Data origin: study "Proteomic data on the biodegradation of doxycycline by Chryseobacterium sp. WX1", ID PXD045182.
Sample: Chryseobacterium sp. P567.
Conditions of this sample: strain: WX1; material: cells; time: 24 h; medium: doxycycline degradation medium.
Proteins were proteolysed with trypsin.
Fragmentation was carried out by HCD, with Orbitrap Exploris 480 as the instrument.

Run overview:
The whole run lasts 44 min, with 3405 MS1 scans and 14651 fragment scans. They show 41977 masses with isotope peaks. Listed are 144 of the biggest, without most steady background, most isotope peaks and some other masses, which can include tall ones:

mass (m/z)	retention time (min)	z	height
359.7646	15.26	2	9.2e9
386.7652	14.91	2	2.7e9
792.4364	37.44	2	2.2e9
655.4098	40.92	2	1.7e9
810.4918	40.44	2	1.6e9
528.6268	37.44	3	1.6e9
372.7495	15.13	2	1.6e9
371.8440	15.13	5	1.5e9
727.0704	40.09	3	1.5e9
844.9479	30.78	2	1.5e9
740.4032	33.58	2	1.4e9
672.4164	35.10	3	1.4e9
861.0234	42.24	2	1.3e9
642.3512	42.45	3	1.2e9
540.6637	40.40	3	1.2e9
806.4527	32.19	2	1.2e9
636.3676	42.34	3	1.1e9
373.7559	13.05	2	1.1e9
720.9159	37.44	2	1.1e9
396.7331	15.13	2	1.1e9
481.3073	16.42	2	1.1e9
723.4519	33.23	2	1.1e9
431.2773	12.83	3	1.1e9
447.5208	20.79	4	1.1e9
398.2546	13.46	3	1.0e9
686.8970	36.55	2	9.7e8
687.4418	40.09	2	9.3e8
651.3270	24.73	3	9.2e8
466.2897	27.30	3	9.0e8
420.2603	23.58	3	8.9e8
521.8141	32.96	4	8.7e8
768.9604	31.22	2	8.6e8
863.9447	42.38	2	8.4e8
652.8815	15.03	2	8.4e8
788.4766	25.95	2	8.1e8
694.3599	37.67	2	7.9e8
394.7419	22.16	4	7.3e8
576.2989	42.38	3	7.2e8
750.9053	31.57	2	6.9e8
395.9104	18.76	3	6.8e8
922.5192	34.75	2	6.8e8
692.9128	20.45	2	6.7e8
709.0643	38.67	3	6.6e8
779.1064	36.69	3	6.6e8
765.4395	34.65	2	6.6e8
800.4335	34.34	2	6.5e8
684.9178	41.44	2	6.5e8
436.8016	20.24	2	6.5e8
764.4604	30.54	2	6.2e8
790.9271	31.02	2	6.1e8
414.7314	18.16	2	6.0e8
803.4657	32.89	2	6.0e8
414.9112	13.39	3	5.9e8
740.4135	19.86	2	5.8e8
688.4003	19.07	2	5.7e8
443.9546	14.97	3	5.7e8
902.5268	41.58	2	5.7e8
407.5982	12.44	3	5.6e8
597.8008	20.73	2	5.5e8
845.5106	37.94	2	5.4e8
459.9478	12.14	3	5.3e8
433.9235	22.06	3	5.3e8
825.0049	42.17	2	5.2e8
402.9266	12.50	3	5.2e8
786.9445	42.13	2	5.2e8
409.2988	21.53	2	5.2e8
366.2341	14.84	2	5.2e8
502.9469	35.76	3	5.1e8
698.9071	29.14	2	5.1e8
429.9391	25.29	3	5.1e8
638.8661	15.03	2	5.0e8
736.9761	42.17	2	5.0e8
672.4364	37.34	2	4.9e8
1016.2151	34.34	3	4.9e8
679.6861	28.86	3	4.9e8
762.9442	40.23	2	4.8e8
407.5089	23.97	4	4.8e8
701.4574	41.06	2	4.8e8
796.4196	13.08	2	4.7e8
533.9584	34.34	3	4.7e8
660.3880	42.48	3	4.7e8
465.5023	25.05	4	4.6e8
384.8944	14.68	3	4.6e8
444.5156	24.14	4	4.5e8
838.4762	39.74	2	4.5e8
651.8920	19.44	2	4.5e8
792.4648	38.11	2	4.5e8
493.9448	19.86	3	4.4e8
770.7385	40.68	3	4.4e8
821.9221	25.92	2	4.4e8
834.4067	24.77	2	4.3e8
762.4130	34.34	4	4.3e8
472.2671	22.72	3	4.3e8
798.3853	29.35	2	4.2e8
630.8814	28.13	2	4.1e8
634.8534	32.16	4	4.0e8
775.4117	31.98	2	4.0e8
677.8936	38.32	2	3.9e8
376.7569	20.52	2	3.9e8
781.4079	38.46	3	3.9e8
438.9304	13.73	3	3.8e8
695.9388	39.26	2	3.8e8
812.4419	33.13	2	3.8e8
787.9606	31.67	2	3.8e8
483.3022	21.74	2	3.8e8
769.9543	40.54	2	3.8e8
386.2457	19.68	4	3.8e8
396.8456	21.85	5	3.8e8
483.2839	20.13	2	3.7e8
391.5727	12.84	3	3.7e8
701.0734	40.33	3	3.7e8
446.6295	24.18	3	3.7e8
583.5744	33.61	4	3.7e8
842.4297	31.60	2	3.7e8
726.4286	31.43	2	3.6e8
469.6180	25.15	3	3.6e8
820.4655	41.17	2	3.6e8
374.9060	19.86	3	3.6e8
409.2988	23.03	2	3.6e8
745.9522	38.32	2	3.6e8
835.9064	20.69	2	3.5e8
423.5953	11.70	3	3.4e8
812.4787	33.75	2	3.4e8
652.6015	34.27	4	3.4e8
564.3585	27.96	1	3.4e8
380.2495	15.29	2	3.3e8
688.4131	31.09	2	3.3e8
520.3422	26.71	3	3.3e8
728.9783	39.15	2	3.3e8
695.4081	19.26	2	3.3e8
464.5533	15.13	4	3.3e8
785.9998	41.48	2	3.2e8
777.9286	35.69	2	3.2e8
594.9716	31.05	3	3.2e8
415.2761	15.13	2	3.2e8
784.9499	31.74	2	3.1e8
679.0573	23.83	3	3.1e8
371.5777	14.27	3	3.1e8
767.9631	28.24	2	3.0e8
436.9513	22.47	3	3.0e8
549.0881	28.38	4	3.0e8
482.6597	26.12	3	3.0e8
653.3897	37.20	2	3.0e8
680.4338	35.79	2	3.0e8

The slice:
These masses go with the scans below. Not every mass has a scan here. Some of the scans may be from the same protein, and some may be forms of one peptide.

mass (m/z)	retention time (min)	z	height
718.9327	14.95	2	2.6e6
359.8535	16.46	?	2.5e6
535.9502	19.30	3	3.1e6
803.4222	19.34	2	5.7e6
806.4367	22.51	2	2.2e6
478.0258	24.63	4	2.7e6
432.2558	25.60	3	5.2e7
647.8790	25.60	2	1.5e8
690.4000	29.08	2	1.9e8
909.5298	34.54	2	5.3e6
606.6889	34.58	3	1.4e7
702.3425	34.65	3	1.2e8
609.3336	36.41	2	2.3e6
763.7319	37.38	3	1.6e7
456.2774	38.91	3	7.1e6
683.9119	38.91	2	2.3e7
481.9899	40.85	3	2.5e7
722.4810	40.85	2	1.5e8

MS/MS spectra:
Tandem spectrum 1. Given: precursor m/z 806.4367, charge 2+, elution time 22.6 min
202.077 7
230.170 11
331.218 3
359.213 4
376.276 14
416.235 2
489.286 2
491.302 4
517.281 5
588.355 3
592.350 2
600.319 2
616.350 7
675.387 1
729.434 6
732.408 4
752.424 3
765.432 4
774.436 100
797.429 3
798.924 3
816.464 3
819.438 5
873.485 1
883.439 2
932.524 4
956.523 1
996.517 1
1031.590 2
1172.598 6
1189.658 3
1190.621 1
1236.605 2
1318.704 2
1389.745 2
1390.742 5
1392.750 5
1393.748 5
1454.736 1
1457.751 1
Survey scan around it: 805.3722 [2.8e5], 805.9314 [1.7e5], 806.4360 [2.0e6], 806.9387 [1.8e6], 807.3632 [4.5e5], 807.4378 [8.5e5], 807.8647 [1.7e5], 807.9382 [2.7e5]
Peak assignments: 376.276 y1+ +K[TMT6plex]; 491.302 y2+ +D; 592.350 y3+ +T; 883.439 y6+ +SGM[Oxidation]; 996.517 y7+ +L; 359.213 b1+ +[TMT6plex]-E; 416.235 b2+ +G; 517.281 b3+ +T; 616.350 b4+ +V; 729.434 b5+ +L; 816.464 b6+ +S; 873.485 b7+ +G; 1236.605 b10+ +M[Oxidation]TD; 675.387 y4-CH4SO+; 732.408 y5-CH4SO+; 819.438 y6-CH4SO+; 932.524 y7-CH4SO+; 1031.590 y8-CH4SO+; 1189.658 y10-CH4SO+; 956.523 b8-CH4SO+; 1172.598 b10-CH4SO+; 331.218 a1+; 489.286 a3+; 588.355 a4+; 774.436 precursor-CH4SO++; 797.429 precursor-H2O++; 230.170 whole tag
Sequence: [TMT6plex]-EGTVLSGM[Oxidation]TDK[TMT6plex]
Assignment confidence: confident, 99%
From: prolyl oligopeptidase (EU348_13480, A0A411DP54, Chryseobacterium indologenes)

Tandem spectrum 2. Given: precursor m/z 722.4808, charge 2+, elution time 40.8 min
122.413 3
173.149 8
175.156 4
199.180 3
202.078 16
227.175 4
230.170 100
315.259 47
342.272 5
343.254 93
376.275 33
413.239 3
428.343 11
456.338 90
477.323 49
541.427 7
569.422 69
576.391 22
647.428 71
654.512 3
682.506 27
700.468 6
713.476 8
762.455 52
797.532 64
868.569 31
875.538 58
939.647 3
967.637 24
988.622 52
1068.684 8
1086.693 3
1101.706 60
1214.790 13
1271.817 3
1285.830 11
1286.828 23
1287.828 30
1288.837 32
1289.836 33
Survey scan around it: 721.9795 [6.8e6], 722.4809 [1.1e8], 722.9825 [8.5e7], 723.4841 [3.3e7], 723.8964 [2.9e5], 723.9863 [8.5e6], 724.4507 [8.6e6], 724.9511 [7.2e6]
Peak assignments: 376.275 y1+ +K[TMT6plex]; 477.323 y2+ +T; 576.391 y3+ +V; 647.428 y4+ +A; 762.455 y5+ +D; 875.538 y6+ +I; 988.622 y7+ +I; 1101.706 y8+ +I; 343.254 b1+ +[TMT6plex]-I; 456.338 b2+ +I; 569.422 b3+ +I; 682.506 b4+ +I; 797.532 b5+ +D; 868.569 b6+ +A; 967.637 b7+ +V; 1068.684 b8+ +T; 315.259 a1+; 428.343 a2+; 541.427 a3+; 654.512 a4+; 939.647 a7+; 713.476 precursor-H2O++; 199.180 internal II-CO; 227.175 internal II; 413.239 internal IIDA; 230.170 whole tag
Sequence: [TMT6plex]-IIIIDAVTK[TMT6plex]
Assignment confidence: confident, 99%
From: prolyl oligopeptidase (EU348_13480, A0A411DP54, Chryseobacterium indologenes)

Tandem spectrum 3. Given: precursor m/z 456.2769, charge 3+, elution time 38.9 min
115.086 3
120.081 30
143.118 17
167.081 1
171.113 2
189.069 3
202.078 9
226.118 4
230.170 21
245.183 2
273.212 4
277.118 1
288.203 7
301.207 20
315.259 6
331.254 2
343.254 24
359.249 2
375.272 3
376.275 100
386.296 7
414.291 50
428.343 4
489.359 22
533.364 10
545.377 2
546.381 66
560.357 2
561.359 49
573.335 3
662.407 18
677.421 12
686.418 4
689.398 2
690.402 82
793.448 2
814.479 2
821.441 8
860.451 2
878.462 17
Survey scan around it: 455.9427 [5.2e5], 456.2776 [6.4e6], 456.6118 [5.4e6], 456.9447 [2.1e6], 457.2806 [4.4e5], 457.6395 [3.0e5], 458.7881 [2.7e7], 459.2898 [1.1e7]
Peak assignments: 376.275 y1+ +K[TMT6plex]; 489.359 y2+ +I; 245.183 y2++; 546.381 y3+ +G; 677.421 y4+ +M; 301.207 b1+ +[TMT6plex]-A; 414.291 b2+ +L; 561.359 b3+ +F; 690.402 b4+ +E; 821.441 b5+ +M; 878.462 b6+ +G; 359.249 y1-NH3+; 860.451 b6-H2O+; 273.212 a1+; 386.296 a2+; 533.364 a3+; 662.407 a4+; 793.448 a5+; 143.118 internal GI-CO; 171.113 internal GI; 189.069 internal MG; 277.118 internal FE; 120.081 F immonium; 230.170 whole tag
Sequence: [TMT6plex]-ALFEMGIK[TMT6plex]
Assignment confidence: confident, 99%
From: prolyl oligopeptidase (EU348_13480, A0A411DP54, Chryseobacterium indologenes)

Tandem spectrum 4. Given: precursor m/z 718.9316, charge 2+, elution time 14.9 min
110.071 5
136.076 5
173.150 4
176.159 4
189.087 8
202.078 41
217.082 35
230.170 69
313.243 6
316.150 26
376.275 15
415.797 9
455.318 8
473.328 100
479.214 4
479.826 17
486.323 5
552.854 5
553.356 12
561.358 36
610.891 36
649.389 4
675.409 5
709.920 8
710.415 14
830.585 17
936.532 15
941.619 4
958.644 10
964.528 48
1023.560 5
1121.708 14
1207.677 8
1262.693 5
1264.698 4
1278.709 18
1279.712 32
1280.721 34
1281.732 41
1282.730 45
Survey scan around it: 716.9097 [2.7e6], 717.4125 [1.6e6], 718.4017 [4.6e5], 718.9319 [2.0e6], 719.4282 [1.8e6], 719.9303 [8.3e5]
Peak assignments: 376.275 y1+ +K[TMT6plex]; 473.328 y2+ +P; 830.585 y3+ +K[TMT6plex]; 958.644 y4+ +Q; 479.826 y4++; 1121.708 y5+ +Y; 561.358 y5++; 610.891 y6++ +V; 675.409 y7++ +E; 217.082 b2+ +SE; 316.150 b3+ +V; 479.214 b4+ +Y; 964.528 b6+ +QK[TMT6plex]; 455.318 y2-H2O+; 941.619 y4-NH3+; 189.087 a2+; 936.532 a6+; 709.920 precursor-H2O++; 710.415 precursor-NH3++; 486.323 internal QK[TMT6plex]; 649.389 internal YQK[TMT6plex]; 136.076 Y immonium; 230.170 whole tag
Sequence: SEVYQK[TMT6plex]PK[TMT6plex]
Assignment confidence: confident, 99%
From: a variant or close relative of prolyl oligopeptidase (EU348_13480, A0A411DP54, Chryseobacterium indologenes)

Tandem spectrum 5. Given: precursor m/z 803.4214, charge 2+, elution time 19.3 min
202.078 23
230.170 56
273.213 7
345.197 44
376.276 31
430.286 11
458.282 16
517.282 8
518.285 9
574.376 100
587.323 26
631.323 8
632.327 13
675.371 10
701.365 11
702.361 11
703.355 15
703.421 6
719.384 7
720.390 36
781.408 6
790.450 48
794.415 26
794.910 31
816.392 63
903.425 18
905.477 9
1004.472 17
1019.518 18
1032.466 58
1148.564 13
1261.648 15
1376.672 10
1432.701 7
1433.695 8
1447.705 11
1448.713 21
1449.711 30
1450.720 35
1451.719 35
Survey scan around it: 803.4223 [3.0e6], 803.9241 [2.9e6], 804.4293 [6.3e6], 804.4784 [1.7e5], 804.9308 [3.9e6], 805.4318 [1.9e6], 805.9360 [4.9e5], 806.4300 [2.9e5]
Peak assignments: 376.276 y1+ +K[TMT6plex]; 574.376 y3+ +PT; 703.421 y4+ +E; 790.450 y5+ +S; 905.477 y6+ +D; 1019.518 y7+ +N; 1148.564 y8+ +E; 1261.648 y9+ +L; 631.323 y9++; 345.197 b1+ +[TMT6plex]-D; 458.282 b2+ +L; 587.323 b3+ +E; 701.365 b4+ +N; 816.392 b5+ +D; 903.425 b6+ +S; 1032.466 b7+ +E; 430.286 a2+; 1004.472 a7+; 794.415 precursor-H2O++; 794.910 precursor-NH3++; 230.170 whole tag
Sequence: [TMT6plex]-DLENDSEPTK[TMT6plex]
Assignment confidence: confident, 99%
From: prolyl oligopeptidase (EU348_13480, A0A411DP54, Chryseobacterium indologenes)

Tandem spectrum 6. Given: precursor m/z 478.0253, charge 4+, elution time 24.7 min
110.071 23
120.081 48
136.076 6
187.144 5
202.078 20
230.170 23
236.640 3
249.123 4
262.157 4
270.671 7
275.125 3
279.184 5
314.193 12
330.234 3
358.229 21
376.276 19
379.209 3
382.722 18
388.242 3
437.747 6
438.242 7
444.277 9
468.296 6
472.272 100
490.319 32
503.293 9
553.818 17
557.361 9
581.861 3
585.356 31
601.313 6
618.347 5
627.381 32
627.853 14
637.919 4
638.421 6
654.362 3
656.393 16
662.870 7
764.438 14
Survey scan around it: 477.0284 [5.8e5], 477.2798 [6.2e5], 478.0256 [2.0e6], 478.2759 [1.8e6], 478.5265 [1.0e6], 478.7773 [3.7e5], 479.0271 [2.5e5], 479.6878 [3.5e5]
Peak assignments: 376.276 y1+ +K[TMT6plex]; 490.319 y2+ +N; 627.381 y3+ +H; 314.193 y3++; 764.438 y4+ +H; 382.722 y4++; 503.293 y6++ +LQ; 553.818 y7++ +T; 662.870 y9++ +AF; 358.229 b1+ +[TMT6plex]-Q; 472.272 b2+ +N; 585.356 b3+ +L; 656.393 b4+ +A; 438.242 y5-NH3++; 618.347 y8-H2O++; 654.362 y9-NH3++; 330.234 a1+; 444.277 a2+; 557.361 a3+; 249.123 internal FT; 275.125 internal HH; 379.209 internal LQH; 110.071 H immonium; 120.081 F immonium; 230.170 whole tag
Sequence: [TMT6plex]-QNLAFTLQHHNK[TMT6plex]
Assignment confidence: confident, 99%
From: ATP-binding cassette domain-containing protein (EU348_21820, A0A411DTJ7, Chryseobacterium indologenes)

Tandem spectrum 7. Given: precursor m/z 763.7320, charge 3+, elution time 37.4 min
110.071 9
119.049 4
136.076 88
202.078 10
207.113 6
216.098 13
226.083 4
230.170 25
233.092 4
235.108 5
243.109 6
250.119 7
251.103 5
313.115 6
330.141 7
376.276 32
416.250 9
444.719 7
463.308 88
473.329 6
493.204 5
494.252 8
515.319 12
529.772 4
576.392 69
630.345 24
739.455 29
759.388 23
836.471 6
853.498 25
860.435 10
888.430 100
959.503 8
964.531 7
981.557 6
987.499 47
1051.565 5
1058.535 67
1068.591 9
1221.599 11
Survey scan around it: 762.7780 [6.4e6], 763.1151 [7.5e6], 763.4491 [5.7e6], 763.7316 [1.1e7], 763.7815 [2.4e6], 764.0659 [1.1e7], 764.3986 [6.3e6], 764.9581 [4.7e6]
Peak assignments: 376.276 y1+ +K[TMT6plex]; 463.308 y2+ +S; 576.392 y3+ +L; 739.455 y4+ +Y; 853.498 y5+ +N; 981.557 y6+ +Q; 1068.591 y7+ +S; 416.250 b1+ +[TMT6plex]-W; 515.319 b2+ +V; 630.345 b3+ +D; 759.388 b4+ +E; 888.430 b5+ +E; 987.499 b6+ +V; 1058.535 b7+ +A; 1221.599 b8+ +Y; 836.471 y5-NH3+; 964.531 y6-NH3+; 1051.565 y7-NH3+; 860.435 a5+; 959.503 a6+; 207.113 internal AY-CO; 216.098 internal SQ; 233.092 internal YS-H2O; 235.108 internal AY; 243.109 internal QN; 251.103 internal YS; 330.141 internal SQN; 493.204 internal YSQN; 136.076 Y immonium; 230.170 whole tag
Sequence: [TMT6plex]-WVDEEVAYSQNYLSK[TMT6plex]
Assignment confidence: confident, 99%
From: prolyl oligopeptidase (EU348_13480, A0A411DP54, Chryseobacterium indologenes)

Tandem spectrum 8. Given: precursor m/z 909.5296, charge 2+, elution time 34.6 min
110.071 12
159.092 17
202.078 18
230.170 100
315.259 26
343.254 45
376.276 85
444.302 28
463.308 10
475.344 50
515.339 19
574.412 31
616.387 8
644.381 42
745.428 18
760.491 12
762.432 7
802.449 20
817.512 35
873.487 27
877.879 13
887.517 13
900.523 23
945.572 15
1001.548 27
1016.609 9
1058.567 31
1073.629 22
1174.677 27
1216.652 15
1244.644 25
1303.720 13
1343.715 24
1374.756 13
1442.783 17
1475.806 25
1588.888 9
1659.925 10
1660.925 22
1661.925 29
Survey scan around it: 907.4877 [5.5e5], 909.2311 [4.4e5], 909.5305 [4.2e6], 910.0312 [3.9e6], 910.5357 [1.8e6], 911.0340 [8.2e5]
Peak assignments: 376.276 y1+ +K[TMT6plex]; 475.344 y2+ +V; 574.412 y3+ +V; 760.491 y4+ +W; 817.512 y5+ +G; 945.572 y6+ +Q; 1016.609 y7+ +A; 1073.629 y8+ +G; 1174.677 y9+ +T; 1303.720 y10+ +E; 1374.756 y11+ +A; 1475.806 y12+ +T; 343.254 b1+ +[TMT6plex]-L; 444.302 b2+ +T; 515.339 b3+ +A; 644.381 b4+ +E; 745.428 b5+ +T; 802.449 b6+ +G; 873.487 b7+ +A; 1001.548 b8+ +Q; 1058.567 b9+ +G; 1244.644 b10+ +W; 1343.715 b11+ +V; 1442.783 b12+ +V; 315.259 a1+; 616.387 a4+; 1216.652 a10+; 900.523 precursor-H2O++; 159.092 W immonium; 230.170 whole tag
Sequence: [TMT6plex]-LTAETGAQGWVVK[TMT6plex]
Assignment confidence: confident, 99%
From: Succinate--CoA ligase [ADP-forming] subunit beta (sucC, A0A411DKH7, Chryseobacterium indologenes)

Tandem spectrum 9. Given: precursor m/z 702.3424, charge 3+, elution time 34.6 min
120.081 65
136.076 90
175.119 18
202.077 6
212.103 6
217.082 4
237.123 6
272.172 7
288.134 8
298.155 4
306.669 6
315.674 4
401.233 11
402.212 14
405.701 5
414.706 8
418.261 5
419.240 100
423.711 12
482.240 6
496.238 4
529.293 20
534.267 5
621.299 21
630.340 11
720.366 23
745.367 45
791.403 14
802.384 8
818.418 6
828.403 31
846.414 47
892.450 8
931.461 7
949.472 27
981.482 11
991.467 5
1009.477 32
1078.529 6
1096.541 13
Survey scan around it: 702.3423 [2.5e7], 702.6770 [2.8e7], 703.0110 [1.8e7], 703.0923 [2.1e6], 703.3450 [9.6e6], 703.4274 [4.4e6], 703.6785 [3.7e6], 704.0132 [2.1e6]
Peak assignments: 175.119 y1+ +R; 419.240 y3+ +PF; 534.267 y4+ +D; 621.299 y5+ +S; 720.366 y6+ +V; 791.403 y7+ +A; 892.450 y8+ +T; 949.472 y9+ +G; 1096.541 y10+ +F; 401.233 b2+ +[TMT6plex]-GN; 529.293 b3+ +Q; 630.340 b4+ +T; 745.367 b5+ +D; 846.414 b6+ +T; 1009.477 b7+ +Y; 402.212 y3-NH3+; 931.461 y9-H2O+; 1078.529 y10-H2O+; 828.403 b6-H2O+; 991.467 b7-H2O+; 818.418 a6+; 981.482 a7+; 217.082 internal TD; 120.081 F immonium; 136.076 Y immonium
Sequence: [TMT6plex]-GNQTDTYFGTAVSDPFR
Assignment confidence: confident, 99%
From: prolyl oligopeptidase (EU348_13480, A0A411DP54, Chryseobacterium indologenes)

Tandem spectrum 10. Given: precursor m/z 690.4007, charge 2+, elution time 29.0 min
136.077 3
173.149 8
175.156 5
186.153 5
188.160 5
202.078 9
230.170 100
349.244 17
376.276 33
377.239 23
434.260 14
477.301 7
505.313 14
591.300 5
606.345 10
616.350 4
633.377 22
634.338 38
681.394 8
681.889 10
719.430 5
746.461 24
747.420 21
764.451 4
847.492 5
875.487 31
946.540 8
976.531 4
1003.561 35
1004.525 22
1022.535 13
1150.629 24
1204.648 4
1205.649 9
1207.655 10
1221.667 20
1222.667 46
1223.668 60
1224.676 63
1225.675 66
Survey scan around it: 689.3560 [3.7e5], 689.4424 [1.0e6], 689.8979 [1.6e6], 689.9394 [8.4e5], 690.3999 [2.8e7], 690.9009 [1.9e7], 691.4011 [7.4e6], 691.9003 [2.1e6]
Peak assignments: 376.276 y1+ +K[TMT6plex]; 505.313 y2+ +E; 633.377 y3+ +Q; 746.461 y4+ +L; 946.540 y6+ +AE; 1003.561 y7+ +G; 377.239 b1+ +[TMT6plex]-F; 434.260 b2+ +G; 634.338 b4+ +AE; 747.420 b5+ +L; 875.487 b6+ +Q; 1004.525 b7+ +E; 616.350 y3-NH3+; 349.244 a1+; 477.301 a3+; 606.345 a4+; 719.430 a5+; 847.492 a6+; 976.531 a7+; 681.394 precursor-H2O++; 681.889 precursor-NH3++; 230.170 whole tag
Sequence: [TMT6plex]-FGAELQEK[TMT6plex]
Assignment confidence: confident, 99%
From: prolyl oligopeptidase (EU348_13480, A0A411DP54, Chryseobacterium indologenes)

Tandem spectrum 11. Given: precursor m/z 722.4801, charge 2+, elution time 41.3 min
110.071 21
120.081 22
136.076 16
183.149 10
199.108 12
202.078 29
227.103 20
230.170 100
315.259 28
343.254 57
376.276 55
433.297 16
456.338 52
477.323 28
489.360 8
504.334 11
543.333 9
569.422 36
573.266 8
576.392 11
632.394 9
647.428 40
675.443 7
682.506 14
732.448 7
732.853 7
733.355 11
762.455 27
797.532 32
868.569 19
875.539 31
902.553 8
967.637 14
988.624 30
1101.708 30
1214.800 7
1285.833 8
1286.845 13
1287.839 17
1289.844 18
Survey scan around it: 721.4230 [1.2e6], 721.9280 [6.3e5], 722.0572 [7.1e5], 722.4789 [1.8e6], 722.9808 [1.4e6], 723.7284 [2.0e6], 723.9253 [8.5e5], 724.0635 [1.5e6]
The same precursor as scan 2. Recurring here: scan 2's y1+, y2+, y3+, y4+, y5+, y6+, y7+ and y8+.
Peak assignments: 376.276 y1+ +K[TMT6plex]; 477.323 y2+ +T; 576.392 y3+ +V; 647.428 y4+ +A; 762.455 y5+ +D; 875.539 y6+ +I; 988.624 y7+ +I; 1101.708 y8+ +I; 343.254 b1+ +[TMT6plex]-I; 456.338 b2+ +I; 569.422 b3+ +I; 682.506 b4+ +I; 797.532 b5+ +D; 868.569 b6+ +A; 967.637 b7+ +V; 315.259 a1+; 230.170 whole tag
Sequence: [TMT6plex]-IIIIDAVTK[TMT6plex]
Assignment confidence: confident, 99%
From: prolyl oligopeptidase (EU348_13480, A0A411DP54, Chryseobacterium indologenes)

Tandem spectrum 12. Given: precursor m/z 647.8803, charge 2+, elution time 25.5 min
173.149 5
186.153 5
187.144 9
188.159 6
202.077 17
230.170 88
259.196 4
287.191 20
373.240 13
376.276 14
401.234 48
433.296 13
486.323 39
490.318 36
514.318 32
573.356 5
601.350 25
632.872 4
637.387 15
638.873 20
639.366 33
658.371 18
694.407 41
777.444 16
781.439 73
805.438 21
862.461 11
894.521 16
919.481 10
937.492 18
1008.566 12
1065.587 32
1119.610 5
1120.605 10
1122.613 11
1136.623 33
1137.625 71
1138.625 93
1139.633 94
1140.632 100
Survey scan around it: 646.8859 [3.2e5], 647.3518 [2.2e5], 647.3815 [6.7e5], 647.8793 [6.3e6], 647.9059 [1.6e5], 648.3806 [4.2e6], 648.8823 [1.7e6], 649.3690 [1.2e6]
Peak assignments: 376.276 y1+ +K[TMT6plex]; 433.296 y2+ +G; 490.318 y3+ +G; 637.387 y4+ +F; 694.407 y5+ +G; 781.439 y6+ +S; 894.521 y7+ +I; 1008.566 y8+ +N; 287.191 b1+ +[TMT6plex]-G; 401.234 b2+ +N; 514.318 b3+ +I; 601.350 b4+ +S; 658.371 b5+ +G; 805.438 b6+ +F; 862.461 b7+ +G; 919.481 b8+ +G; 259.196 a1+; 373.240 a2+; 486.323 a3+; 573.356 a4+; 777.444 a6+; 638.873 precursor-H2O++; 639.366 precursor-NH3++; 230.170 whole tag
Sequence: [TMT6plex]-GNISGFGGK[TMT6plex]
Assignment confidence: confident, 99%
From: prolyl oligopeptidase (EU348_13480, A0A411DP54, Chryseobacterium indologenes)

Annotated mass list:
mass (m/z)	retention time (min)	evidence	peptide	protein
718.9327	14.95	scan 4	SEVYQK[TMT6plex]PK[TMT6plex]	a variant or close relative of prolyl oligopeptidase (A0A411DP54)
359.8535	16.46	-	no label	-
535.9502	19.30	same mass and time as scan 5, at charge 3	[TMT6plex]-DLENDSEPTK[TMT6plex]	prolyl oligopeptidase (A0A411DP54)
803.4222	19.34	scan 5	[TMT6plex]-DLENDSEPTK[TMT6plex]	prolyl oligopeptidase (A0A411DP54)
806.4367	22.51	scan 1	[TMT6plex]-EGTVLSGM[Oxidation]TDK[TMT6plex]	prolyl oligopeptidase (A0A411DP54)
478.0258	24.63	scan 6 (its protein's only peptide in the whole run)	[TMT6plex]-QNLAFTLQHHNK[TMT6plex]	ATP-binding cassette domain-containing protein (A0A411DTJ7) (rests on one peptide)
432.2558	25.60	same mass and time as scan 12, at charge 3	[TMT6plex]-GNISGFGGK[TMT6plex]	prolyl oligopeptidase (A0A411DP54)
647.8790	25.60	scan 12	[TMT6plex]-GNISGFGGK[TMT6plex]	prolyl oligopeptidase (A0A411DP54)
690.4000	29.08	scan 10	[TMT6plex]-FGAELQEK[TMT6plex]	prolyl oligopeptidase (A0A411DP54)
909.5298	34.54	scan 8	[TMT6plex]-LTAETGAQGWVVK[TMT6plex]	sucC
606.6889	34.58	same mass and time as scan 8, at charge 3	[TMT6plex]-LTAETGAQGWVVK[TMT6plex]	sucC
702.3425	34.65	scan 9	[TMT6plex]-GNQTDTYFGTAVSDPFR	prolyl oligopeptidase (A0A411DP54)
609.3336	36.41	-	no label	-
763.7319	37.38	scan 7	[TMT6plex]-WVDEEVAYSQNYLSK[TMT6plex]	prolyl oligopeptidase (A0A411DP54)
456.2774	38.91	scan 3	[TMT6plex]-ALFEMGIK[TMT6plex]	prolyl oligopeptidase (A0A411DP54)
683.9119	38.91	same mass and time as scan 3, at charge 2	[TMT6plex]-ALFEMGIK[TMT6plex]	prolyl oligopeptidase (A0A411DP54)
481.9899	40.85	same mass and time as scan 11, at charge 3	[TMT6plex]-IIIIDAVTK[TMT6plex]	prolyl oligopeptidase (A0A411DP54)
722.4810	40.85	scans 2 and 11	[TMT6plex]-IIIIDAVTK[TMT6plex]	prolyl oligopeptidase (A0A411DP54)

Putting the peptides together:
- Scans 1, 2, 3, 4, 5, 7, 9, 10, 11 and 12: 9 peptides of prolyl oligopeptidase (EU348_13480, A0A411DP54, Chryseobacterium indologenes) or of its close relatives.